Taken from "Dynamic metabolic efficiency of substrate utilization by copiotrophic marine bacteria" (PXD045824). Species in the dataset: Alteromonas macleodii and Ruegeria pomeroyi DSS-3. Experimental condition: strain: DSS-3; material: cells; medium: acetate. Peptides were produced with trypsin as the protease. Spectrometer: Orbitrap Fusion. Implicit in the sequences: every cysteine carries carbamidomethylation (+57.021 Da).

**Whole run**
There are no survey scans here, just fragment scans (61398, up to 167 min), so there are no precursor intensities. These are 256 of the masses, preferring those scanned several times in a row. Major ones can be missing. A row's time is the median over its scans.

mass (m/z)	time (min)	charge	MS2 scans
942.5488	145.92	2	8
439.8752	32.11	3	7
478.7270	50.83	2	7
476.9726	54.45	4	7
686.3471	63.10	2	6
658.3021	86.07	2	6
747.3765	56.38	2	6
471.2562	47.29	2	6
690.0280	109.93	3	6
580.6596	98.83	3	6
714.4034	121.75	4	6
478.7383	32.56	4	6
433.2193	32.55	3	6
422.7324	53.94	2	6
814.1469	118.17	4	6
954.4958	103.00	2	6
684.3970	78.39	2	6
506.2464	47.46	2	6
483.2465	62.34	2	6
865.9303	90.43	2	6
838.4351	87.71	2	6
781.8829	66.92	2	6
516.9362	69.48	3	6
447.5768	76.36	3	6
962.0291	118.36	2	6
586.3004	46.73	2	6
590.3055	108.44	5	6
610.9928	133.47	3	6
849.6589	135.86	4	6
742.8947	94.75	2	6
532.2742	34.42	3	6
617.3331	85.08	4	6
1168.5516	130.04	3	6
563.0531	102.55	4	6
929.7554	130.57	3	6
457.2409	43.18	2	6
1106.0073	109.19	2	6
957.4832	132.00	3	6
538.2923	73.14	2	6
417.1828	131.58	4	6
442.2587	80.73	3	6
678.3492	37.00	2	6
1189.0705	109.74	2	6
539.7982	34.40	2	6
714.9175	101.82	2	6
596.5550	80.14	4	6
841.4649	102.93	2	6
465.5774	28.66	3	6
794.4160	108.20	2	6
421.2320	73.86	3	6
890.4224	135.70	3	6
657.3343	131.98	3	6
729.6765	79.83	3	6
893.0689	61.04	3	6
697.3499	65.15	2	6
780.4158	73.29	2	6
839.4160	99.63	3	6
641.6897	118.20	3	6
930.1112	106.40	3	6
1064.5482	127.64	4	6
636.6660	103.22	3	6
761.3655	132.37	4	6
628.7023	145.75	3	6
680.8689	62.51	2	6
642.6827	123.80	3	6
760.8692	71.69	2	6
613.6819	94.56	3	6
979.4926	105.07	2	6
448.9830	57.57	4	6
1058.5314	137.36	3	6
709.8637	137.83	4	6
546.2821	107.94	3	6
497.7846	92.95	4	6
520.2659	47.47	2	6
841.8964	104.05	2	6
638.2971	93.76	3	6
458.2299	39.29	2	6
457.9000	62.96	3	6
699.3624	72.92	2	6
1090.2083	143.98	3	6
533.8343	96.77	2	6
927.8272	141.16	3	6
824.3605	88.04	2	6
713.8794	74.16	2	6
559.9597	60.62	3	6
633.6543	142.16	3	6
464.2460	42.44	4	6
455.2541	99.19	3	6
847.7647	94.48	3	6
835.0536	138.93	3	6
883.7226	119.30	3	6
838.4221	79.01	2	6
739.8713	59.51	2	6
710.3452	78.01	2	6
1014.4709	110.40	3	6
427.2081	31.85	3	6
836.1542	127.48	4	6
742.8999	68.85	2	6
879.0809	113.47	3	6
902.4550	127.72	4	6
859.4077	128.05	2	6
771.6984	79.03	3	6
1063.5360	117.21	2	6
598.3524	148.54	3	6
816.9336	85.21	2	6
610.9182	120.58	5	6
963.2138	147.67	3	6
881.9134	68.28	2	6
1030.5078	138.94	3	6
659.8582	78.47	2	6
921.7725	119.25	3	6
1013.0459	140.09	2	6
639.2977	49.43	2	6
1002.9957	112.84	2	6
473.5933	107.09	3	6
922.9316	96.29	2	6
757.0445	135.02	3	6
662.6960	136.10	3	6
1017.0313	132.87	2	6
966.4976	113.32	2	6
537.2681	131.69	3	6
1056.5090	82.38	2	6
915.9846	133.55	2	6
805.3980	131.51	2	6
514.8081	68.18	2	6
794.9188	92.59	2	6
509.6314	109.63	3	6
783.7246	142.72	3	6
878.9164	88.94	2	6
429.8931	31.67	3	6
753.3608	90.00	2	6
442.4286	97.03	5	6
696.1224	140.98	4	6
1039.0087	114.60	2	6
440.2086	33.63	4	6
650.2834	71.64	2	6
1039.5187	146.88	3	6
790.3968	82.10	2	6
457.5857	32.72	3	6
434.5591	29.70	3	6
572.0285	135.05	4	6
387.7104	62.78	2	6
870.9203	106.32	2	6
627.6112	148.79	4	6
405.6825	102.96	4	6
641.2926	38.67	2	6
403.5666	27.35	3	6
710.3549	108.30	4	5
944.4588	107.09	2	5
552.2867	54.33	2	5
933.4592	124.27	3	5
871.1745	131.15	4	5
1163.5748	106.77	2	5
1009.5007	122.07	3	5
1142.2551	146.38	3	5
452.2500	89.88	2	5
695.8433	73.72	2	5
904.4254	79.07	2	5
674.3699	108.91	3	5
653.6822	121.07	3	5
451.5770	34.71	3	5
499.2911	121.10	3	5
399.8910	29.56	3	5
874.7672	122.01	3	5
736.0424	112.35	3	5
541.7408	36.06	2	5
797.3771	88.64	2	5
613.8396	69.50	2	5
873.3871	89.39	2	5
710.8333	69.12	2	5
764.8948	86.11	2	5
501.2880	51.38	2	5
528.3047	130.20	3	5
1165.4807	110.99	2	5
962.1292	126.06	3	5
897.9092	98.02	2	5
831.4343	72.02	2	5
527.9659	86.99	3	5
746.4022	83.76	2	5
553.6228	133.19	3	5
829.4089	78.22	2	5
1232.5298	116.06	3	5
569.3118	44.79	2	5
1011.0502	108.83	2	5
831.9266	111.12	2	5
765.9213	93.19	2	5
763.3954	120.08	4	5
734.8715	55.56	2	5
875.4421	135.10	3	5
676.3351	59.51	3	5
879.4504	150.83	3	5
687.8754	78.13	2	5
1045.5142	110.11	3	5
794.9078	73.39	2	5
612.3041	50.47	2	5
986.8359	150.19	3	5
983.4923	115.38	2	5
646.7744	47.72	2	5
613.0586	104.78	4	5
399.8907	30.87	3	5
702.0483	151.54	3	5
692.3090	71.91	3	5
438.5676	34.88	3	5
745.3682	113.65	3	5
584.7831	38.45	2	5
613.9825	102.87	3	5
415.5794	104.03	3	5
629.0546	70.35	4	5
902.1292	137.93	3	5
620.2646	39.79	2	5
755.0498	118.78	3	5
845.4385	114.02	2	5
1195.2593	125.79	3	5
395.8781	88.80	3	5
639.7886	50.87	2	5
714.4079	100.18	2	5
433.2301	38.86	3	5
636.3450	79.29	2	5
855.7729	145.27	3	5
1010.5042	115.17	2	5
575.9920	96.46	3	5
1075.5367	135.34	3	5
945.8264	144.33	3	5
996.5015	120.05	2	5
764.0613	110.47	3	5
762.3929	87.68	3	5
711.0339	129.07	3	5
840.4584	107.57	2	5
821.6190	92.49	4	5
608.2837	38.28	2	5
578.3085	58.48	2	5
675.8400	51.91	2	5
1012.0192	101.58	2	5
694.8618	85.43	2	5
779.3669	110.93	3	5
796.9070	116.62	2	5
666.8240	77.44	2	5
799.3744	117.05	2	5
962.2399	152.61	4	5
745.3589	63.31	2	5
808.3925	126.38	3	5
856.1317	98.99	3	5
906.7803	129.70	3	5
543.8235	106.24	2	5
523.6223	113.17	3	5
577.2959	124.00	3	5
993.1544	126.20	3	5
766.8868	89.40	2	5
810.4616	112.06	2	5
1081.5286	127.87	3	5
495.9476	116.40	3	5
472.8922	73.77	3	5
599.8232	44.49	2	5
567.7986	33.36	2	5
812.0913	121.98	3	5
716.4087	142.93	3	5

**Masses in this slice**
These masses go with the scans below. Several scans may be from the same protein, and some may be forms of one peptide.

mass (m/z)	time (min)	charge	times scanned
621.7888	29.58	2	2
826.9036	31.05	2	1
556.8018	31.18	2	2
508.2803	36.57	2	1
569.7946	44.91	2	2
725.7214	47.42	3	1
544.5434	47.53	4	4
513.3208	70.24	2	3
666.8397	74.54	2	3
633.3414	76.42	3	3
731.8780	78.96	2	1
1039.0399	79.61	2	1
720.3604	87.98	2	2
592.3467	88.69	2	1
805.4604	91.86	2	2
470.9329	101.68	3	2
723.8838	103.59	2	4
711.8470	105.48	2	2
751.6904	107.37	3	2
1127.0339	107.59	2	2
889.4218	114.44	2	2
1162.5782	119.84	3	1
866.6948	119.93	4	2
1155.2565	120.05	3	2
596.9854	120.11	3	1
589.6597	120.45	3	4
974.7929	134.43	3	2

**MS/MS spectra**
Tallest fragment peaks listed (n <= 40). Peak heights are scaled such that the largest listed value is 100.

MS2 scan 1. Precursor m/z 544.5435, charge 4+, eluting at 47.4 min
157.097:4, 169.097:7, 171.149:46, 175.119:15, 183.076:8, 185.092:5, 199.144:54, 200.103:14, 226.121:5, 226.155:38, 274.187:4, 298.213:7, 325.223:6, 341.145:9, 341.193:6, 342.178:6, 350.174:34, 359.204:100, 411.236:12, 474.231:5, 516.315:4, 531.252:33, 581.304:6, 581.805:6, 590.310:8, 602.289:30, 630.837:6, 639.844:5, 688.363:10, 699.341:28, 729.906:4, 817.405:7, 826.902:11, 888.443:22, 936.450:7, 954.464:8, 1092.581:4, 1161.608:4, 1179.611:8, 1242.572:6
First choice: VVVPKPGAGKPSAGGSSPAGDPSR
Conf.: 90%
Alternative assignments: none found
Protein: Translation initiation factor IF-2 (infB, Q5LWL4)
Assigned peaks: 175.119 y1 +R, 359.204 y3 +PS, 474.231 y4 +D, 531.252 y5 +G, 602.289 y6 +A, 699.341 y7 +P, 350.174 y7^2, 1242.572 y14, 826.902 y19^2, 199.144 b2 +VV, 298.213 b3 +V, 341.193 y3-H2O, 342.178 y3-NH3, 729.906 b17-H2O^2, 171.149 a2, 157.097 int PS-CO, 169.097 int PA, 185.092 int PS, 226.155 int PK, 325.223 int VPK, 341.145 int PAGD, 411.236 int PGAGK

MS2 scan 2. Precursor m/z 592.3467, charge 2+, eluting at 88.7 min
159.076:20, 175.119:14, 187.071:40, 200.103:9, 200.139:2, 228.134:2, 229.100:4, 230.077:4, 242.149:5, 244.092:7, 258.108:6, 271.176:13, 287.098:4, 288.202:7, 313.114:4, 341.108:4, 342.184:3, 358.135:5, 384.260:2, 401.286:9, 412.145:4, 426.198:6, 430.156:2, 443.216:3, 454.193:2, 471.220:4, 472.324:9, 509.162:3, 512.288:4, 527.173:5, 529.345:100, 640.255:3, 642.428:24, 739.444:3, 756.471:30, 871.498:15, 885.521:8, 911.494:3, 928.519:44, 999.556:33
First choice: AAGVPMIVAINK
Conf.: 60%
Alternative assignments: VAAGGLAREAIR, 5%
Protein: Translation initiation factor IF-2 (infB, Q5LWL4), if the peptide is right
Assigned peaks under the best match: 885.521 y8, 200.103 b3 +AAG
Likely also present: GEAGDNIGALLR (2+), giving 175.119 y1, 187.071 b2, 258.108 b3, 288.202 y2, 401.286 y3, 430.156 b5, 472.324 y4, 529.345 y5, 642.428 y6, 756.471 y7, 871.498 y8, 928.519 y9, 999.556 y10

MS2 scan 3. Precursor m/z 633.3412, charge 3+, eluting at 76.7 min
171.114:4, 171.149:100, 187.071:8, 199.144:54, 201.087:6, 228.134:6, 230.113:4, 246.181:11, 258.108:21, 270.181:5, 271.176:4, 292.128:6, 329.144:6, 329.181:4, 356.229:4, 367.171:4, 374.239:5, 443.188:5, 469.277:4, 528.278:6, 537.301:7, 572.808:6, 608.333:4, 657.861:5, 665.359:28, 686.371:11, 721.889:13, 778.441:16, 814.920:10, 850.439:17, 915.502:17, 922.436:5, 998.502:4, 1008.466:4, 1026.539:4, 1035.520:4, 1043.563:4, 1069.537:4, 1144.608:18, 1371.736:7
First choice: VVAGEAGGITQHIGAYQVK
Conf.: 99%
Alternative assignments: none found
Protein: Translation initiation factor IF-2 (infB, Q5LWL4)
Assigned peaks: 246.181 y2 +VK, 374.239 y3 +Q, 537.301 y4 +Y, 608.333 y5 +A, 665.359 y6 +G, 778.441 y7 +I, 915.502 y8 +H, 1043.563 y9 +Q, 1144.608 y10 +T, 572.808 y10^2, 657.861 y12^2 +GI, 1371.736 y13 +G, 686.371 y13^2, 721.889 y14^2 +A, 814.920 y16^2 +GE, 850.439 y17^2 +A, 199.144 b2 +VV, 270.181 b3 +A, 356.229 y3-H2O, 1026.539 y9-NH3, 171.149 a2, 171.114 int VA, 187.071 int GE, 201.087 int EA, 228.134 int QV, 230.113 int TQ, 258.108 int AGE, 292.128 int YQ, 329.144 int AGEA, 329.181 int GGIT, 367.171 int TQH

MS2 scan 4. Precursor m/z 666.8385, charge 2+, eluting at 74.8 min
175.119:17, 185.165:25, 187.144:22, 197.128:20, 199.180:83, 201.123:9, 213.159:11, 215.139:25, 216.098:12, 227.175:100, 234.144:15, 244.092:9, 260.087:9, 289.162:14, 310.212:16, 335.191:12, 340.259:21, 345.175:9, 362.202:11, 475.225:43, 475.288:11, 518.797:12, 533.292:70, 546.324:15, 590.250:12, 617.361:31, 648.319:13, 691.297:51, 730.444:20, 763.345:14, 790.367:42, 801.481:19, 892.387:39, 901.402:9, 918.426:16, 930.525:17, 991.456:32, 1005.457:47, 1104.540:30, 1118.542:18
First choice: LTLSQVTDGEGGR
Conf.: 99%
Alternative assignments: none found
Protein: Translation initiation factor IF-2 (infB, Q5LWL4)
Assigned peaks: 175.119 y1 +R, 289.162 y3 +GG, 475.225 y5 +GE, 590.250 y6 +D, 691.297 y7 +T, 790.367 y8 +V, 918.426 y9 +Q, 1005.457 y10 +S, 1118.542 y11 +L, 215.139 b2 +LT, 901.402 y9-NH3, 197.128 b2-H2O, 310.212 b3-H2O, 187.144 a2, 244.092 int GEG

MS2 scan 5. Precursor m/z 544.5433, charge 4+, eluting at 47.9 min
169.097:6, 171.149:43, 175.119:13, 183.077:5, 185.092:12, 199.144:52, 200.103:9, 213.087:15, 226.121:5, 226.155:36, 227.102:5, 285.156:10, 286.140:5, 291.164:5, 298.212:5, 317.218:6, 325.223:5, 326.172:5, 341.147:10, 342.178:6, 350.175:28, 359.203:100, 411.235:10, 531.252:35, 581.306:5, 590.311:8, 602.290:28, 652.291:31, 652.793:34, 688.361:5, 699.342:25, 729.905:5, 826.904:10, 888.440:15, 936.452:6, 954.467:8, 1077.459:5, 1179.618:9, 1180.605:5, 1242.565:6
The same precursor as scan 1. Shared peaks include that scan's y1, y3, y5, y6, y7, y7^2, y14 and y19^2.
First choice: VVVPKPGAGKPSAGGSSPAGDPSR
Conf.: 90%
Alternative assignments: none found
Protein: Translation initiation factor IF-2 (infB, Q5LWL4)
Assigned peaks: 175.119 y1 +R, 359.203 y3 +PS, 531.252 y5 +GD, 602.290 y6 +A, 699.342 y7 +P, 350.175 y7^2, 1242.565 y14, 826.904 y19^2, 199.144 b2 +VV, 298.212 b3 +V, 342.178 y3-NH3, 729.905 b17-H2O^2, 171.149 a2, 169.097 int PA, 185.092 int PS, 213.087 int DP, 226.155 int PK, 325.223 int VPK, 341.147 int PAGD, 411.235 int PGAGK

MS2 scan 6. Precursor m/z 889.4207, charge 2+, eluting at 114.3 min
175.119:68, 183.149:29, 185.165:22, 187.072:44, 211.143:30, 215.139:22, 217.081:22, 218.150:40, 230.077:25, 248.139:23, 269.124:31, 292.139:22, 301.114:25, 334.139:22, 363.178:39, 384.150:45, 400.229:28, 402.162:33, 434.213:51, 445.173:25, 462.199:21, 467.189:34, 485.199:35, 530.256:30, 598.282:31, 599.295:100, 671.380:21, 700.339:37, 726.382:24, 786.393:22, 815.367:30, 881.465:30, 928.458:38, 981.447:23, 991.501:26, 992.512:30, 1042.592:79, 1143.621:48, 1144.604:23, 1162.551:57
First choice: TDGGATLSFLDTPGHAAF
Conf.: 90%
Alternative assignments: none found
Protein: Translation initiation factor IF-2 (infB, Q5LWL4)
Assigned peaks: 599.295 y6, 700.339 y7 +T, 815.367 y8 +D, 928.458 y9 +L, 1162.551 y11 +SF, 217.081 b2 +TD, 402.162 b5 +GGA, 384.150 b5-H2O, 485.199 b6-H2O, 598.282 b7-H2O, 230.077 int DGG, 292.139 int PGH, 301.114 int DGGA, 363.178 int PGHA, 434.213 int PGHAA

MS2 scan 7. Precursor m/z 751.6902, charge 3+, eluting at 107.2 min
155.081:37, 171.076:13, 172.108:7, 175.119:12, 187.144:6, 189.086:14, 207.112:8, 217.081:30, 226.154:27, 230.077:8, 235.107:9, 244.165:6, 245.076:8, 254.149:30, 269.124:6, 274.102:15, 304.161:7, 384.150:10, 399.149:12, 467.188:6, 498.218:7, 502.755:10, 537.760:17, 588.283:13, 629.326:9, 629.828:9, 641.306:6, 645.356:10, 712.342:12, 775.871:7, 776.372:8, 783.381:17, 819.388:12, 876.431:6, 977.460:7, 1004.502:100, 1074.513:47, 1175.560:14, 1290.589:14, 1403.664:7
Relative to scan 6, this peptide measures about 475.22 Da heavier. Shared peaks include that scan's b2. Moved by the same mass: that scan's y6 to 1074.513 (y10 here), y7 to 1175.560 (y11 here), y8 to 1290.589 (y12 here), y9 to 1403.664 (y13 here).
First choice: TDGGATLSFLDTPGHAAFTSMR
Conf.: 99%
Alternative assignments: none found
Protein: Translation initiation factor IF-2 (infB, Q5LWL4)
Assigned peaks: 175.119 y1 +R, 641.306 y5, 712.342 y6 +A, 783.381 y7 +A, 977.460 y9 +GH, 1074.513 y10 +P, 537.760 y10^2, 1175.560 y11 +T, 588.283 y11^2, 1290.589 y12 +D, 1403.664 y13 +L, 775.871 y14^2 +F, 819.388 y15^2 +S, 217.081 b2 +TD, 274.102 b3 +G, 384.150 b5-H2O, 189.086 a2, 155.081 int PG, 207.112 int SF-CO, 230.077 int DGG, 235.107 int SF, 776.372 y14^2 M+1
Likely also present: DEPGVPFDVLEER (2+), giving 245.076 b2, 304.161 y2, 399.149 b4, 498.218 b5, 645.356 y5, 1004.502 y8

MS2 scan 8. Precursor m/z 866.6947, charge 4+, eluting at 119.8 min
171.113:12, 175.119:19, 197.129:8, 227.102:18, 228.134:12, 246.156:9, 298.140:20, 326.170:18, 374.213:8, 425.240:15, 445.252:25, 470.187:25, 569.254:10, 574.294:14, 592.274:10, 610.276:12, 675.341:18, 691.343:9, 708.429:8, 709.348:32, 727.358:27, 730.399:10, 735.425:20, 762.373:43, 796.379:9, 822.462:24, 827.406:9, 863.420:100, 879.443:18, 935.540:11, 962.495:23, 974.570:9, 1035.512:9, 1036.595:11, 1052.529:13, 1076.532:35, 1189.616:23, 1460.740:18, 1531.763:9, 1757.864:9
First choice: VSEAGPSVPVEVLGLNGTPEAGDVLNVTSTEAQAR
Conf.: 90%
Alternative assignments: none found
Protein: Translation initiation factor IF-2 (infB, Q5LWL4)
Assigned peaks: 175.119 y1 +R, 246.156 y2 +A, 374.213 y3 +Q, 445.252 y4 +A, 574.294 y5 +E, 675.341 y6 +T, 762.373 y7 +S, 863.420 y8 +T, 962.495 y9 +V, 1076.532 y10 +N, 1189.616 y11 +L, 1460.740 y14 +GDV, 1531.763 y15 +A, 1757.864 y17 +PE, 879.443 y17^2, 727.358 b8, 1052.529 b11 +PVE, 298.140 b3-H2O, 709.348 b8-H2O, 197.129 int VP, 227.102 int PE, 228.134 int LN, 326.170 int PVE, 425.240 int VPVE, 470.187 int PEAGD, 569.254 int PEAGDV
Likely also present: AVALGAQHILLGDAEIVAAGGQENMTLSPHAAALR (4+), giving 171.113 b2, 735.425 y7, 822.462 y8, 935.540 y9, 974.570 b10, 1036.595 y10

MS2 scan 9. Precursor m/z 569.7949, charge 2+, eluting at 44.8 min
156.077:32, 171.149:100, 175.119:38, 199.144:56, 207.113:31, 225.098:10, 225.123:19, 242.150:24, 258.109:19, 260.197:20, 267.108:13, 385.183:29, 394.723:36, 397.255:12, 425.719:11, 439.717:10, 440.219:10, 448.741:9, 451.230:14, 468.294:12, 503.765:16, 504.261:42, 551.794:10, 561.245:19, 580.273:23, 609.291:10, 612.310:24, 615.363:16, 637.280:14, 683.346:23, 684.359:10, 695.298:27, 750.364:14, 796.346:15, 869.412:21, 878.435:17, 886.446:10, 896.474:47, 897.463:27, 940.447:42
Against scan 3, this peptide measures about 759.43 Da lighter. The peaks in common include that scan's b2. Moved by the same mass: scan 3's y8 to 156.077 (y1 here), y10 to 385.183 (y3 here), y13 to 612.310 (y6 here).
First choice: VVAGEAGGITQH
Conf.: 99%
Alternative assignments: none found
Protein: Translation initiation factor IF-2 (infB, Q5LWL4)
Assigned peaks: 156.077 y1 +H, 385.183 y3 +TQ, 612.310 y6 +GGI, 683.346 y7 +A, 869.412 y9 +GE, 940.447 y10 +A, 199.144 b2 +VV, 267.108 y2-NH3, 171.149 a2, 258.109 int AGE

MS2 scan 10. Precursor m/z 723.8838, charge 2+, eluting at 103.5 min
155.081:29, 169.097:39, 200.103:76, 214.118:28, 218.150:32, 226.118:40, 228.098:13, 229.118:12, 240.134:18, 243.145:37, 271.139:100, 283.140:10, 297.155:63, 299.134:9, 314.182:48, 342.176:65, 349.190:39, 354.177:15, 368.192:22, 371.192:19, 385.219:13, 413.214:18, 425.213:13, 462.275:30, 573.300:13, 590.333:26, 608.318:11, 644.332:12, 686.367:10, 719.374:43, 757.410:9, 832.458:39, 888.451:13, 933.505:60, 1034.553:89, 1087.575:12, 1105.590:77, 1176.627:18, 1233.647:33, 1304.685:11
First choice: AAAGAATTLEQLMAK
Conf.: 99%
Alternative assignments: none found
Protein: Translation initiation factor IF-2 (infB, Q5LWL4)
Assigned peaks: 218.150 y2 +AK, 349.190 y3 +M, 462.275 y4 +L, 590.333 y5 +Q, 719.374 y6 +E, 832.458 y7 +L, 933.505 y8 +T, 1034.553 y9 +T, 1105.590 y10 +A, 1176.627 y11 +A, 1233.647 y12 +G, 1304.685 y13 +A, 214.118 b3 +AAA, 271.139 b4 +G, 342.176 b5 +A, 413.214 b6 +A, 573.300 y5-NH3, 1087.575 y10-H2O, 608.318 y12-H2O^2, 644.332 y13-NH3^2, 243.145 a4, 314.182 a5, 385.219 a6, 200.103 int AAG, 371.192 int LEQ

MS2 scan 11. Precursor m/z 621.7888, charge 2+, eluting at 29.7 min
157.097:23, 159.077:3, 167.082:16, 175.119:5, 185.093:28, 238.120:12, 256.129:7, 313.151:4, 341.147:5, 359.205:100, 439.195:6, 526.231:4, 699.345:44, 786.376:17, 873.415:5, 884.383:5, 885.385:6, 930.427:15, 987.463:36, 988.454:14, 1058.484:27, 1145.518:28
Relative to scan 5, the neutral mass is about 932.58 Da lighter. Recurring here: that scan's y1, y3 and y7.
First choice: PSAGGSSPAGDPSR
Conf.: 99%
Alternative assignments: none found
Protein: Translation initiation factor IF-2 (infB, Q5LWL4)
Assigned peaks: 175.119 y1 +R, 359.205 y3 +PS, 699.345 y7, 786.376 y8 +S, 873.415 y9 +S, 930.427 y10 +G, 987.463 y11 +G, 1058.484 y12 +A, 1145.518 y13 +S, 185.093 b2 +PS, 256.129 b3 +A, 313.151 b4 +G, 884.383 b11, 167.082 b2-H2O, 238.120 b3-H2O, 439.195 b6-H2O, 526.231 b7-H2O, 157.097 a2, 159.077 int SA, 341.147 int PAGD

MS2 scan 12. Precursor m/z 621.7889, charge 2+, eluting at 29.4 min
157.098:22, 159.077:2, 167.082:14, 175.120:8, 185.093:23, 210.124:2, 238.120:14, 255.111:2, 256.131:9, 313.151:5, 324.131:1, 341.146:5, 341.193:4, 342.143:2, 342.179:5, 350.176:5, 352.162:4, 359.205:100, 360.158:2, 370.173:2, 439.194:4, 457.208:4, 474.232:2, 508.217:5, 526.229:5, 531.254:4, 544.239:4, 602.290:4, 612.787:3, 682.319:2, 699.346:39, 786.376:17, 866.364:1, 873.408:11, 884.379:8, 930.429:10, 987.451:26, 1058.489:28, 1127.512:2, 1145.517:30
Same precursor as scan 11 and at about the same time. Recurring here: scan 11's y3, y7, y8, y9, y10, y11, y12 and y13.
First choice: PSAGGSSPAGDPSR
Conf.: 99%
Alternative assignments: none found
Protein: Translation initiation factor IF-2 (infB, Q5LWL4)
Assigned peaks: 175.120 y1 +R, 359.205 y3 +PS, 474.232 y4 +D, 531.254 y5 +G, 602.290 y6 +A, 699.346 y7 +P, 350.176 y7^2, 786.376 y8 +S, 873.408 y9 +S, 930.429 y10 +G, 987.451 y11 +G, 1058.489 y12 +A, 1145.517 y13 +S, 185.093 b2 +PS, 256.131 b3 +A, 313.151 b4 +G, 370.173 b5 +G, 457.208 b6 +S, 544.239 b7 +S, 884.379 b11, 341.193 y3-H2O, 342.179 y3-NH3, 682.319 y7-NH3, 1127.512 y13-H2O, 167.082 b2-H2O, 238.120 b3-H2O, 352.162 b5-H2O, 439.194 b6-H2O, 526.229 b7-H2O, 866.364 b11-H2O, 157.098 a2, 612.787 precursor-H2O^2, 159.077 int SA, 341.146 int PAGD

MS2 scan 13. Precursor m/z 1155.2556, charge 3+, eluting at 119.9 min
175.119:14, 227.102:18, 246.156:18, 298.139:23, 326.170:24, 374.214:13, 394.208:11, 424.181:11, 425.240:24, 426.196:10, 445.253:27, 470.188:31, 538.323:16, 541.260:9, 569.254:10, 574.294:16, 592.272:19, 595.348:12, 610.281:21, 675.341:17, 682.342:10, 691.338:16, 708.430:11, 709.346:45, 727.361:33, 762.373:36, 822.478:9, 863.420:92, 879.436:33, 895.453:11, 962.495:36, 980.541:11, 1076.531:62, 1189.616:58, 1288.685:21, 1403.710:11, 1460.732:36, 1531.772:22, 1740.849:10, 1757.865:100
The same neutral mass as scan 8, in a different charge state and at about the same time. Recurring here: scan 8's y8, y9, y10, y11, y14, y15, y17 and y17^2.
First choice: VSEAGPSVPVEVLGLNGTPEAGDVLNVTSTEAQAR
Conf.: 99%
Alternative assignments: none found
Protein: Translation initiation factor IF-2 (infB, Q5LWL4)
Assigned peaks: 175.119 y1 +R, 246.156 y2 +A, 374.214 y3 +Q, 445.253 y4 +A, 574.294 y5 +E, 675.341 y6 +T, 762.373 y7 +S, 863.420 y8 +T, 962.495 y9 +V, 1076.531 y10 +N, 1189.616 y11 +L, 1288.685 y12 +V, 1403.710 y13 +D, 1460.732 y14 +G, 1531.772 y15 +A, 1757.865 y17 +PE, 879.436 y17^2, 541.260 b6, 727.361 b8 +SV, 1740.849 y17-NH3, 298.139 b3-H2O, 426.196 b5-H2O, 610.281 b7-H2O, 709.346 b8-H2O, 227.102 int PE, 326.170 int PVE, 425.240 int VPVE, 470.188 int PEAGD, 538.323 int PVEVL, 569.254 int PEAGDV, 595.348 int PVEVLG

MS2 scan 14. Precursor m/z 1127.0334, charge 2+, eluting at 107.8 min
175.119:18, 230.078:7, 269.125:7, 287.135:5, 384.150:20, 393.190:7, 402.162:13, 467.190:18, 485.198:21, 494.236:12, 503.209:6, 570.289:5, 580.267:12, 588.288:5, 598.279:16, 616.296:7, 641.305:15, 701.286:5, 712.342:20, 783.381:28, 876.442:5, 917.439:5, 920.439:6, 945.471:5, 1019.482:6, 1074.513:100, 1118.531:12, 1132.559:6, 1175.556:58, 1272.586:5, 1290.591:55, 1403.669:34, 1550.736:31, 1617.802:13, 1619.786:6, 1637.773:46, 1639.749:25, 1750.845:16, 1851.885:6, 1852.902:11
Same neutral mass as scan 7, at another charge. Recurring here: that scan's y5, y6, y7, y10, y11, y11^2, y12 and y13.
First choice: TDGGATLSFLDTPGHAAFTSMR
Conf.: 99%
Alternative assignments: none found
Protein: Translation initiation factor IF-2 (infB, Q5LWL4)
Assigned peaks: 175.119 y1 +R, 393.190 y3 +SM, 494.236 y4 +T, 641.305 y5 +F, 712.342 y6 +A, 783.381 y7 +A, 920.439 y8 +H, 1074.513 y10 +PG, 1175.556 y11 +T, 588.288 y11^2, 1290.591 y12 +D, 1403.669 y13 +L, 1550.736 y14 +F, 1637.773 y15 +S, 1750.845 y16 +L, 1851.885 y17 +T, 402.162 b5, 503.209 b6 +T, 616.296 b7 +L, 1272.586 y12-H2O, 917.439 y17-H2O^2, 384.150 b5-H2O, 485.198 b6-H2O, 598.279 b7-H2O, 945.471 b10-H2O, 1118.531 precursor-NH3^2, 230.078 int DGG, 287.135 int GGAT, 1852.902 y17 M+1

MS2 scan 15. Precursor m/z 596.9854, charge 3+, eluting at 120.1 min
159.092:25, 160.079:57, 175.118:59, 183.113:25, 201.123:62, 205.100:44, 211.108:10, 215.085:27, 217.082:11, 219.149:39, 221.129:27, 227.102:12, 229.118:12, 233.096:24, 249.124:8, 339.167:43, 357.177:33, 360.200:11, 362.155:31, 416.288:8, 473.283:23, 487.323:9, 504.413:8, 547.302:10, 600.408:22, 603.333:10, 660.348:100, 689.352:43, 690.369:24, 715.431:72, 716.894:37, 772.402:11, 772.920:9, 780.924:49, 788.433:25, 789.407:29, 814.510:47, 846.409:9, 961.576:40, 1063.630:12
First choice: EVQLPEAIVVSELANR + a sodium ion in place of a proton (+21.982 Da) (site open)
Conf.: 90%
Alternative assignments: none found
Protein: Translation initiation factor IF-2 (infB, Q5LWL4)
Assigned peaks: 175.118 y1 +R, 360.200 y3 +AN, 473.283 y4 +L, 689.352 y6 +SE, 788.433 y7 +V, 660.348 y12^2, 716.894 y13^2 +L, 780.924 y14^2 +Q, 229.118 b2 +EV, 357.177 b3 +Q, 772.402 y14-NH3^2, 211.108 b2-H2O, 339.167 b3-H2O, 201.123 a2, 217.082 int SE

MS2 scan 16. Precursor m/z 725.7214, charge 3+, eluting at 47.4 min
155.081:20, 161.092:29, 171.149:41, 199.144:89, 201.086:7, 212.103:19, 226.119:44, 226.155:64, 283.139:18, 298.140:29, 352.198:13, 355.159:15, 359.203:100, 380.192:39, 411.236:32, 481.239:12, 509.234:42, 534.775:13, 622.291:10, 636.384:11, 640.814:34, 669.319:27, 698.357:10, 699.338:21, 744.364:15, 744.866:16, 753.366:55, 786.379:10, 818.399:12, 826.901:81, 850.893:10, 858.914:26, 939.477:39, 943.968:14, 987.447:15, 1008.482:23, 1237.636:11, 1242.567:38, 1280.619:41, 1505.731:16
The same neutral mass as scan 5, in a different charge state. The peaks in common include scan 5's b2, y3, y7, y14 and y19^2.
First choice: VVVPKPGAGKPSAGGSSPAGDPSR
Conf.: 90%
Alternative assignments: none found
Protein: Translation initiation factor IF-2 (infB, Q5LWL4)
Assigned peaks: 359.203 y3 +PSR, 699.338 y7, 786.379 y8 +S, 987.447 y11 +GGS, 1242.567 y14 +PSA, 826.901 y19^2, 939.477 y21^2 +PK, 199.144 b2 +VV, 171.149 a2, 226.119 int PGA, 283.139 int PGAG, 411.236 int PGAGK

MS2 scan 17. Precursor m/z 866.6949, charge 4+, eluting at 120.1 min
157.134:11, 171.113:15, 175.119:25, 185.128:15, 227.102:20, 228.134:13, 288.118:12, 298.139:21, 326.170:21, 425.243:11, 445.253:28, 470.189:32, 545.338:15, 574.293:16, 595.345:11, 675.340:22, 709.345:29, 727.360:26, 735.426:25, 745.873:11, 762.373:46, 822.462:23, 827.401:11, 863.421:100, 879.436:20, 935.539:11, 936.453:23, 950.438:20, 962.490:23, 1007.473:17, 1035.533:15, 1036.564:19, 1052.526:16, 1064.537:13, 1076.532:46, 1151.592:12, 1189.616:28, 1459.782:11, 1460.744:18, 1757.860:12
The same precursor as scan 8 and at about the same time. Shared peaks include that scan's y7, y8, y9, y10, y11, y14, y17 and y17^2.
First choice: VSEAGPSVPVEVLGLNGTPEAGDVLNVTSTEAQAR
Conf.: 90%
Alternative assignments: none found
Protein: Translation initiation factor IF-2 (infB, Q5LWL4)
Assigned peaks: 175.119 y1 +R, 445.253 y4 +AQA, 574.293 y5 +E, 675.340 y6 +T, 762.373 y7 +S, 863.421 y8 +T, 962.490 y9 +V, 1076.532 y10 +N, 1189.616 y11 +L, 1460.744 y14 +GDV, 1757.860 y17 +PEA, 879.436 y17^2, 727.360 b8, 1052.526 b11 +PVE, 1151.592 b12 +V, 298.139 b3-H2O, 709.345 b8-H2O, 227.102 int PE, 228.134 int LN, 288.118 int SEA, 326.170 int PVE, 470.189 int PEAGD, 595.345 int PVEVLG
Likely also present: AVALGAQHILLGDAEIVAAGGQENMTLSPHAAALR (4+), giving 171.113 b2, 735.426 y7, 822.462 y8, 935.539 y9, 1459.782 b15

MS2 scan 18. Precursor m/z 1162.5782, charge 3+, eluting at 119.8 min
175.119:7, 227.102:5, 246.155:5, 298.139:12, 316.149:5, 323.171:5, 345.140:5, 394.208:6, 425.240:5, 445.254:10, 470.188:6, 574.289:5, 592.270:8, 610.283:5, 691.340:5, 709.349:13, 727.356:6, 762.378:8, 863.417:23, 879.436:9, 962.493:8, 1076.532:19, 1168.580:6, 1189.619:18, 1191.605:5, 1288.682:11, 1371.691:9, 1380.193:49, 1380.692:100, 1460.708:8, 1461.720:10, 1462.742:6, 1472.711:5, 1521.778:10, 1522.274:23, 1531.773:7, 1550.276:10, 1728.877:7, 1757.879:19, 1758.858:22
Relative to scan 17, this peptide measures about 21.96 Da heavier. The peaks in common include that scan's y5, y7, y8, y9, y10, y11, y17 and y17^2.
First choice: VSEAGPSVPVEVLGLNGTPEAGDVLNVTSTEAQAR and a sodium ion in place of a proton (+21.982 Da), position not fixed by the fragments
Conf.: 90%
Alternative assignments: none found
Protein: Translation initiation factor IF-2 (infB, Q5LWL4)
Assigned peaks: 175.119 y1 +R, 246.155 y2 +A, 445.254 y4 +AQ, 574.289 y5 +E, 762.378 y7 +ST, 863.417 y8 +T, 962.493 y9 +V, 1076.532 y10 +N, 1189.619 y11 +L, 1288.682 y12 +V, 1460.708 y14 +GD, 1531.773 y15 +A, 1757.879 y17 +PE, 879.436 y17^2, 1380.193 y27^2, 1521.778 y30^2 +PSV, 1550.276 y31^2 +G, 316.149 b3 +VSE, 727.356 b8, 1728.877 b18, 1371.691 y27-NH3^2, 298.139 b3-H2O, 610.283 b7-H2O, 709.349 b8-H2O, 227.102 int PE, 345.140 int SEAG, 470.188 int PEAGD, 1380.692 y27^2 M+1, 1461.720 y14 M+1, 1522.274 y30^2 M+1

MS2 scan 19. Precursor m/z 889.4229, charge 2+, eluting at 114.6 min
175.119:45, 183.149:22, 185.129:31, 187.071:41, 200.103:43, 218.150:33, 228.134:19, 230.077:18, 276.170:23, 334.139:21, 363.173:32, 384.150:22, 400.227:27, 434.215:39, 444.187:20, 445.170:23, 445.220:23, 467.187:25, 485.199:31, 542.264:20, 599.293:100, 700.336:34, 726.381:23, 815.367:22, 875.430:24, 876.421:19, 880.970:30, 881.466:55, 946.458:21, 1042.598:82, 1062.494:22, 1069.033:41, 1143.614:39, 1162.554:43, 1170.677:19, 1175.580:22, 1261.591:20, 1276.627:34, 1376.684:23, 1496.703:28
The same precursor as scan 6 and at about the same time. The peaks in common include scan 6's y6, y7, y8 and y11.
First choice: TDGGATLSFLDTPGHAAF
Conf.: 90%
Alternative assignments: none found
Protein: Translation initiation factor IF-2 (infB, Q5LWL4)
Assigned peaks: 445.220 y4, 599.293 y6 +PG, 700.336 y7 +T, 815.367 y8 +D, 1162.554 y11 +SFL, 1376.684 y13 +TL, 384.150 b5-H2O, 485.199 b6-H2O, 230.077 int DGG, 434.215 int PGHAA

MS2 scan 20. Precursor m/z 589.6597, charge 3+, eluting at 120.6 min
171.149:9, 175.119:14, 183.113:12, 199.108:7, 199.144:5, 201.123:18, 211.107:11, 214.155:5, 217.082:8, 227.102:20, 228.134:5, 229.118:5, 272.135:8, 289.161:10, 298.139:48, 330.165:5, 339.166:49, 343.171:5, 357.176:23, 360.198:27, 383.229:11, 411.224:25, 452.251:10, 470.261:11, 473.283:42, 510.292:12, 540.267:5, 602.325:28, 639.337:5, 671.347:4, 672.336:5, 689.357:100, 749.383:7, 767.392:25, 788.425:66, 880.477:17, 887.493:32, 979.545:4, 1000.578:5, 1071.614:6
Compared with scan 15, the neutral mass is about 21.98 Da lighter. The peaks in common include that scan's b2, b3, y1, y3, y4, y6 and y7.
First choice: EVQLPEAIVVSELANR
Conf.: 99%
Alternative assignments: none found
Protein: Translation initiation factor IF-2 (infB, Q5LWL4)
Assigned peaks: 175.119 y1 +R, 289.161 y2 +N, 360.198 y3 +A, 473.283 y4 +L, 602.325 y5 +E, 689.357 y6 +S, 788.425 y7 +V, 887.493 y8 +V, 1000.578 y9 +I, 1071.614 y10 +A, 229.118 b2 +EV, 357.176 b3 +Q, 470.261 b4 +L, 767.392 b7 +PEA, 880.477 b8 +I, 979.545 b9 +V, 272.135 y2-NH3, 343.171 y3-NH3, 671.347 y6-H2O, 672.336 y6-NH3, 211.107 b2-H2O, 339.166 b3-H2O, 452.251 b4-H2O, 749.383 b7-H2O, 201.123 a2, 171.149 int VV-CO, 199.108 int PE-CO, 199.144 int VV, 217.082 int SE, 227.102 int PE, 228.134 int VQ, 298.139 int PEA, 330.165 int SEL, 411.224 int LPEA, 510.292 int PEAIV

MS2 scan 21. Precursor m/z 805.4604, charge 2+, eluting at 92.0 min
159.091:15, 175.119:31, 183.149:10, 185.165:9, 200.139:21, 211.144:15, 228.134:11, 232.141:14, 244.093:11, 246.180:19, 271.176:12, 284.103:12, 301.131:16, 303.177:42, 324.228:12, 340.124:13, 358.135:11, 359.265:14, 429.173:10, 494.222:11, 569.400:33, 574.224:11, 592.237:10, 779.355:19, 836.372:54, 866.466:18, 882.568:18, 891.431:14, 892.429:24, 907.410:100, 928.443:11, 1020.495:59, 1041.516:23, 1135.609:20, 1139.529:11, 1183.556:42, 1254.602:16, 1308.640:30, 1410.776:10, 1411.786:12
First choice: AKADENVAELPILVK
Conf.: 99%
Alternative assignments: none found
Protein: Translation initiation factor IF-2 (infB, Q5LWL4)
Assigned peaks: 246.180 y2 +VK, 359.265 y3 +L, 569.400 y5 +PI, 882.568 y8 +AEL, 1410.776 y13, 200.139 b2 +AK, 271.176 b3 +A, 928.443 b9, 1041.516 b10 +L, 1411.786 y13 M+1
Likely also present: GGAGDAYIAGGVEMMGR (2+), giving 175.119 y1, 232.141 y2, 358.135 b5, 429.173 b6, 494.222 y4, 592.237 b7, 779.355 y7, 836.372 y8, 907.410 y9, 1020.495 y10, 1183.556 y11

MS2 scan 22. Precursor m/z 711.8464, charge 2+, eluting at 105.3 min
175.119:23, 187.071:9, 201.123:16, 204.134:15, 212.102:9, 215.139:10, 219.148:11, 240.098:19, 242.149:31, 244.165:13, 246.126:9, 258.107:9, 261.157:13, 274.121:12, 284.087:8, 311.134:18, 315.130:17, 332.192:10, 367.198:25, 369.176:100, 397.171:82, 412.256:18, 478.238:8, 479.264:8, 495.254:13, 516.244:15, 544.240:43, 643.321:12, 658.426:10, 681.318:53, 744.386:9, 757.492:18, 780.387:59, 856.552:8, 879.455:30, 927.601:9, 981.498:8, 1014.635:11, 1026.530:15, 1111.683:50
First choice: [-17.0265]-QGDIFVVGEQYGK
Conf.: 99%
Alternative assignments: none found
Protein: Translation initiation factor IF-2 (infB, Q5LWL4)
Assigned peaks: 204.134 y2 +GK, 367.198 y3 +Y, 495.254 y4 +Q, 681.318 y6 +GE, 780.387 y7 +V, 879.455 y8 +V, 1026.530 y9 +F, 284.087 b3 +[-17.0265]-QGD, 397.171 b4 +I, 544.240 b5 +F, 369.176 a4, 516.244 a5, 187.071 int GE, 240.098 int EQ-H2O, 258.107 int EQ, 315.130 int GEQ
Likely also present: AGIAPSAVVLVATVR (2+), giving 175.119 y1, 242.149 b3, 658.426 y6, 757.492 y7, 927.601 y9, 1014.635 y10, 1111.683 y11

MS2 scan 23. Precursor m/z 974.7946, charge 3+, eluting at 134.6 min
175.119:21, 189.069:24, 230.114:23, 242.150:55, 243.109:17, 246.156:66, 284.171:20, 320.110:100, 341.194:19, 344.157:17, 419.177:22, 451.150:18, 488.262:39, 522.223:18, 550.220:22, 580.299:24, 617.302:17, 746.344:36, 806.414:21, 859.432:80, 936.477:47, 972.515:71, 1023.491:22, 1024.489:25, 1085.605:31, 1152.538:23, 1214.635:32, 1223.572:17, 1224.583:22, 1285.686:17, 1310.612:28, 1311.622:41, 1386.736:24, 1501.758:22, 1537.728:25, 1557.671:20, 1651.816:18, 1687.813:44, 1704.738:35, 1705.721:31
First choice: MGMMVTQNQTIDADTAELIIEEFGHK
Conf.: 99%
Alternative assignments: none found
Protein: Translation initiation factor IF-2 (infB, Q5LWL4)
Assigned peaks: 284.171 y2 +HK, 341.194 y3 +G, 488.262 y4 +F, 617.302 y5 +E, 746.344 y6 +E, 859.432 y7 +I, 972.515 y8 +I, 1085.605 y9 +L, 1214.635 y10 +E, 1285.686 y11 +A, 1386.736 y12 +T, 1501.758 y13 +D, 1687.813 y15 +DA, 189.069 b2 +MG, 320.110 b3 +M, 451.150 b4 +M, 550.220 b5 +V, 522.223 a5, 230.114 int TQ, 243.109 int QN, 344.157 int TQN, 419.177 int GMMV

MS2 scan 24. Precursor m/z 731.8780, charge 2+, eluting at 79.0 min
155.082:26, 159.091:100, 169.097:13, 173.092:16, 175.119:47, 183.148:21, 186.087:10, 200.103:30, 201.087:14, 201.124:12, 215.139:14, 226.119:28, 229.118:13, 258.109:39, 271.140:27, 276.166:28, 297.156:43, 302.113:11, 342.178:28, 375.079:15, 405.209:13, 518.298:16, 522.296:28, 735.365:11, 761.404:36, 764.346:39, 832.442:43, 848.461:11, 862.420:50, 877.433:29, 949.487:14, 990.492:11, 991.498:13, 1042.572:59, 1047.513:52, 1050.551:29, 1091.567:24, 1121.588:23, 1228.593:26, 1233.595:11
Relative to scan 10, the neutral mass is about 15.99 Da heavier. Recurring here: scan 10's b4 and b5. Shifted by that mass: that scan's y6 to 735.365, y7 to 848.461, y9 to 1050.551, y10 to 1121.588.
First choice: AAAGAATTLEQLM[+15.9949]AK
Conf.: 90%
Alternative assignments: none found
Protein: Translation initiation factor IF-2 (infB, Q5LWL4)
Assigned peaks: 735.365 y6, 848.461 y7 +L, 1050.551 y9 +TT, 1121.588 y10 +A, 271.140 b4, 342.178 b5 +A, 201.124 y2-NH3, 1228.593 b13-NH3
Likely also present: LDWGQSQELETR (2+), giving 175.119 y1, 229.118 b2, 276.166 y2, 405.209 y3, 990.492 y8, 1047.513 y9, 1233.595 y10

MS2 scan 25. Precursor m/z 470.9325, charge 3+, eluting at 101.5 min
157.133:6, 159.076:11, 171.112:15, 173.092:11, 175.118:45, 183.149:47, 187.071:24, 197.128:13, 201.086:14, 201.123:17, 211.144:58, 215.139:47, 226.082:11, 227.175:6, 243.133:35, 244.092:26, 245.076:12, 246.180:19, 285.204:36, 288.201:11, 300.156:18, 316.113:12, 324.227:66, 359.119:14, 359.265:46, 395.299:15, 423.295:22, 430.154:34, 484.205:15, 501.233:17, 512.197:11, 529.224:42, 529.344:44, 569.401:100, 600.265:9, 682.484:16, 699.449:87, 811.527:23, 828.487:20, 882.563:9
Against scan 21, the neutral mass is about 199.13 Da lighter. Recurring here: scan 21's y2, y3, y5 and y8.
First choice: ADENVAELPILVK
Conf.: 99%
Alternative assignments: none found
Protein: Translation initiation factor IF-2 (infB, Q5LWL4)
Assigned peaks: 246.180 y2 +VK, 359.265 y3 +L, 569.401 y5 +PI, 285.204 y5^2, 682.484 y6 +L, 811.527 y7 +E, 882.563 y8 +A, 187.071 b2 +AD, 316.113 b3 +E, 430.154 b4 +N, 529.224 b5 +V, 600.265 b6 +A, 512.197 b5-NH3, 159.076 a2, 501.233 a5, 300.156 int VAE, 324.227 int LPI, 359.119 int DEN, 423.295 int PILV

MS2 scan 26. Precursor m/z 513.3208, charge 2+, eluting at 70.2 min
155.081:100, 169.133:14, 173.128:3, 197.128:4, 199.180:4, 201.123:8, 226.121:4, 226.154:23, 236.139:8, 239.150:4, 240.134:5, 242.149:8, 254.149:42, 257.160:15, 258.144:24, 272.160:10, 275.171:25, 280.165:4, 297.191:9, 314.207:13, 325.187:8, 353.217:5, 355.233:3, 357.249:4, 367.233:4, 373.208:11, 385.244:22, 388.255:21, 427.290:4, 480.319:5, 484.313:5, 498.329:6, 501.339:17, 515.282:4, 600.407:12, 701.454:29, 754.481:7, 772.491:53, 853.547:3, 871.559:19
First choice: GPVATVLIQK
Conf.: 99%
Alternative assignments: none found
Protein: Translation initiation factor IF-2 (infB, Q5LWL4)
Assigned peaks: 275.171 y2 +QK, 388.255 y3 +I, 501.339 y4 +L, 600.407 y5 +V, 701.454 y6 +T, 772.491 y7 +A, 871.559 y8 +V, 155.081 b2 +GP, 254.149 b3 +V, 325.187 b4 +A, 257.160 y2-H2O, 258.144 y2-NH3, 484.313 y4-NH3, 754.481 y7-H2O, 853.547 y8-H2O, 236.139 b3-H2O, 226.154 a3, 297.191 a4, 169.133 int PV-CO, 173.128 int TV-CO, 197.128 int PV, 201.123 int TV, 242.149 int IQ, 272.160 int VAT, 314.207 int TVL, 355.233 int LIQ, 385.244 int ATVL, 427.290 int TVLI

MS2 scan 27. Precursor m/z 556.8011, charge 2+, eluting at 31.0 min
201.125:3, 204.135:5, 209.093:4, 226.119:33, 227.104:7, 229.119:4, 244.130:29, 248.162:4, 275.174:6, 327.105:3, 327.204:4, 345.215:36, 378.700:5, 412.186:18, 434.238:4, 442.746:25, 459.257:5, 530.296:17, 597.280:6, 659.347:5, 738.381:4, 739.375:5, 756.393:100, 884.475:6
First choice: IDKPEANPTK
Conf.: 99%
Alternative assignments: none found
Protein: Translation initiation factor IF-2 (infB, Q5LWL4)
Assigned peaks: 248.162 y2 +TK, 345.215 y3 +P, 459.257 y4 +N, 530.296 y5 +A, 659.347 y6 +E, 756.393 y7 +P, 378.700 y7^2, 442.746 y8^2 +K, 229.119 b2 +ID, 327.204 y3-H2O, 738.381 y7-H2O, 739.375 y7-NH3, 434.238 y8-NH3^2, 201.125 a2, 209.093 int PE-H2O, 227.104 int PE, 244.130 int DK, 412.186 int PEAN

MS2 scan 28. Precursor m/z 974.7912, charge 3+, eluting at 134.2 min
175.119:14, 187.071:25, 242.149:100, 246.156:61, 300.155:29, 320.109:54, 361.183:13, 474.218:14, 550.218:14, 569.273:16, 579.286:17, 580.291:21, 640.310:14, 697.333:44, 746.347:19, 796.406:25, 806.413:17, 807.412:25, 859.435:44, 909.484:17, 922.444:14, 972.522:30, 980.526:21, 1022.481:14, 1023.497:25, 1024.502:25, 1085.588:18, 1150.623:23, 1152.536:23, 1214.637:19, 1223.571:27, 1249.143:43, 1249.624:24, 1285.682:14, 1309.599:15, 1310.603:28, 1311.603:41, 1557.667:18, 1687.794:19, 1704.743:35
Same precursor as scan 23 and at about the same time. The peaks in common include that scan's b5, y6, y7, y8, y9, y10, y11 and y15.
First choice: MGMMVTQNQTIDADTAELIIEEFGHK
Conf.: 90%
Alternative assignments: none found
Protein: Translation initiation factor IF-2 (infB, Q5LWL4)
Assigned peaks: 746.347 y6, 859.435 y7 +I, 972.522 y8 +I, 1085.588 y9 +L, 1214.637 y10 +E, 1285.682 y11 +A, 1687.794 y15, 320.109 b3 +MGM, 550.218 b5 +MV, 300.155 y5-H2O^2

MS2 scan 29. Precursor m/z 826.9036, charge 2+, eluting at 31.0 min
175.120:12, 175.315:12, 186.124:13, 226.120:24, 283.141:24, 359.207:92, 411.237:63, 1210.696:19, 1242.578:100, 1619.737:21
Against scan 5, the neutral mass is about 522.35 Da lighter. Recurring here: scan 5's y1, y3 and y14.
First choice: PGAGKPSAGGSSPAGDPSR
Conf.: 90%
Alternative assignments: none found
Protein: Translation initiation factor IF-2 (infB, Q5LWL4)
Assigned peaks: 175.120 y1 +R, 359.207 y3 +PS, 1242.578 y14, 226.120 b3 +PGA, 283.141 b4 +G, 411.237 b5 +K, 186.124 int GK

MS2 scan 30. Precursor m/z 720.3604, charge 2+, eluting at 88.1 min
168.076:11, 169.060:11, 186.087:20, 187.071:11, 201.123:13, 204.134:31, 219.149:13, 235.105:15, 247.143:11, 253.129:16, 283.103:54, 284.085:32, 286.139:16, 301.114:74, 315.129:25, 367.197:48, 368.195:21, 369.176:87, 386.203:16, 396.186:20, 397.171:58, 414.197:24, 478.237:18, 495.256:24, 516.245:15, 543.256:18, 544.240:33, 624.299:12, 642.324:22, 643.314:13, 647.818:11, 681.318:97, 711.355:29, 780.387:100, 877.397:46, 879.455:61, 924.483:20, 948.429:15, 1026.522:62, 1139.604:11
Relative to scan 22, the neutral mass is about 17.03 Da heavier. Recurring here: scan 22's y2, y3, y4, y6, y7, y8 and y9. Moved by the same mass: that scan's b3 to 301.114, b4 to 414.197.
First choice: QGDIFVVGEQYGK
Conf.: 99%
Alternative assignments: none found
Protein: Translation initiation factor IF-2 (infB, Q5LWL4)
Assigned peaks: 204.134 y2 +GK, 367.197 y3 +Y, 495.256 y4 +Q, 624.299 y5 +E, 681.318 y6 +G, 780.387 y7 +V, 879.455 y8 +V, 1026.522 y9 +F, 1139.604 y10 +I, 186.087 b2 +QG, 301.114 b3 +D, 414.197 b4 +I, 647.818 y12-NH3^2, 168.076 b2-H2O, 169.060 b2-NH3, 283.103 b3-H2O, 284.085 b3-NH3, 396.186 b4-H2O, 397.171 b4-NH3, 543.256 b5-H2O, 544.240 b5-NH3, 642.324 b6-H2O, 386.203 a4, 711.355 precursor-H2O^2, 187.071 int GE, 219.149 int FV-CO, 247.143 int FV, 286.139 int GDI, 315.129 int GEQ

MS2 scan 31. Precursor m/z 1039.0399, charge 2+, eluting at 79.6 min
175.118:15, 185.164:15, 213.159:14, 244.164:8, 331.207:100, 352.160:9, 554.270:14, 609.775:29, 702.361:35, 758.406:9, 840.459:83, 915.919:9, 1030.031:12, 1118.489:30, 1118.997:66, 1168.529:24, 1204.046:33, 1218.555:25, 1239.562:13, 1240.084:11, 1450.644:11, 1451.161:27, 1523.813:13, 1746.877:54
First choice: ANPDRPAQGAVIEAQLDVGR
Conf.: 90%
Alternative assignments: none found
Protein: Translation initiation factor IF-2 (infB, Q5LWL4)
Assigned peaks: 175.118 y1 +R, 331.207 y3 +VG, 758.406 y7, 1523.813 y15, 840.459 y16^2 +R, 554.270 b5, 1746.877 b17, 1030.031 precursor-H2O^2, 185.164 int VI-CO, 213.159 int VI

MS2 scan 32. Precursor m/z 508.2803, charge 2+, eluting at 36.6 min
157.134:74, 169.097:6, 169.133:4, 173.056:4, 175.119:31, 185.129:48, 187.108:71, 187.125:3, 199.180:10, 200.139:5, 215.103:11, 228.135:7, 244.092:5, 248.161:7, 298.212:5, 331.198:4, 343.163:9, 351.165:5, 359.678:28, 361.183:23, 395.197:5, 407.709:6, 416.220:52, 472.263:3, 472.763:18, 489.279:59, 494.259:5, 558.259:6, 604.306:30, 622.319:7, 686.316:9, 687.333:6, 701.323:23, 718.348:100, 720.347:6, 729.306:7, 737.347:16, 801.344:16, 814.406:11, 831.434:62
First choice: ALINDKGER
Conf.: 99%
Alternative assignments: none found
Protein: Translation initiation factor IF-2 (infB, Q5LWL4)
Assigned peaks: 175.119 y1 +R, 361.183 y3 +GE, 489.279 y4 +K, 604.306 y5 +D, 718.348 y6 +N, 359.678 y6^2, 831.434 y7 +I, 416.220 y7^2, 472.763 y8^2 +L, 185.129 b2 +AL, 298.212 b3 +I, 701.323 y6-NH3, 351.165 y6-NH3^2, 814.406 y7-NH3, 407.709 y7-NH3^2, 157.134 a2, 200.139 int IN-CO, 228.135 int IN, 343.163 int IND

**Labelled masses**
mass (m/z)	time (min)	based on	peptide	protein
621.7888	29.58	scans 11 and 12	PSAGGSSPAGDPSR	infB
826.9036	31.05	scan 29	PGAGKPSAGGSSPAGDPSR	infB
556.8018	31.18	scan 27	IDKPEANPTK	infB
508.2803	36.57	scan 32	ALINDKGER	infB
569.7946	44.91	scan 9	VVAGEAGGITQH	infB
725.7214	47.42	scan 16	VVVPKPGAGKPSAGGSSPAGDPSR	infB
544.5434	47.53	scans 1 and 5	VVVPKPGAGKPSAGGSSPAGDPSR	infB
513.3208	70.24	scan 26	GPVATVLIQK	infB
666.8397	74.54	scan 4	LTLSQVTDGEGGR	infB
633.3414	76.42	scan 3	VVAGEAGGITQHIGAYQVK	infB
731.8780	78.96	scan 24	AAAGAATTLEQLM[+15.9949]AK	infB
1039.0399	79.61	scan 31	ANPDRPAQGAVIEAQLDVGR	infB
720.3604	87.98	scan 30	QGDIFVVGEQYGK	infB
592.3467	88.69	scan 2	AAGVPMIVAINK (uncertain)	infB, if the peptide is right
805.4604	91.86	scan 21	AKADENVAELPILVK	infB
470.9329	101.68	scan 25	ADENVAELPILVK	infB
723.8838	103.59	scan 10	AAAGAATTLEQLMAK	infB
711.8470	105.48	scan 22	[-17.0265]-QGDIFVVGEQYGK	infB
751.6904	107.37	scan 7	TDGGATLSFLDTPGHAAFTSMR	infB
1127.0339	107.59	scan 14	TDGGATLSFLDTPGHAAFTSMR	infB
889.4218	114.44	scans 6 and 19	TDGGATLSFLDTPGHAAF	infB
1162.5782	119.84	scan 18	VSEAGPSVPVEVLGLNGTPEAGDVLNVTSTEAQAR and a sodium ion in place of a proton (+21.982 Da), position not fixed by the fragments	infB
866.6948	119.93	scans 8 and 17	VSEAGPSVPVEVLGLNGTPEAGDVLNVTSTEAQAR	infB
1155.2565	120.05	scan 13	VSEAGPSVPVEVLGLNGTPEAGDVLNVTSTEAQAR	infB
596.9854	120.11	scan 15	EVQLPEAIVVSELANR with a sodium ion in place of a proton (+21.982 Da) (unlocalised)	infB
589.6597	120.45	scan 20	EVQLPEAIVVSELANR	infB
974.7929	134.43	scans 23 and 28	MGMMVTQNQTIDADTAELIIEEFGHK	infB

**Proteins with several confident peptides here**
- Scans 1, 3, 4, 5, 6, 7, 8, 9, 10, 11, 12, 13, 14, 15, 16, 17, 18, 19, 20, 21, 22, 23, 24, 25, 26, 27, 28, 29, 30, 31 and 32: 19 peptides of Translation initiation factor IF-2 (infB, Q5LWL4). These scans cover residues 41-64, 209-221, 252-267, 282-307, 359-399, 444-453, 503-532, 537-549, 552-595 and 610-639 of its 835 residues. Scan 2 may belong here too.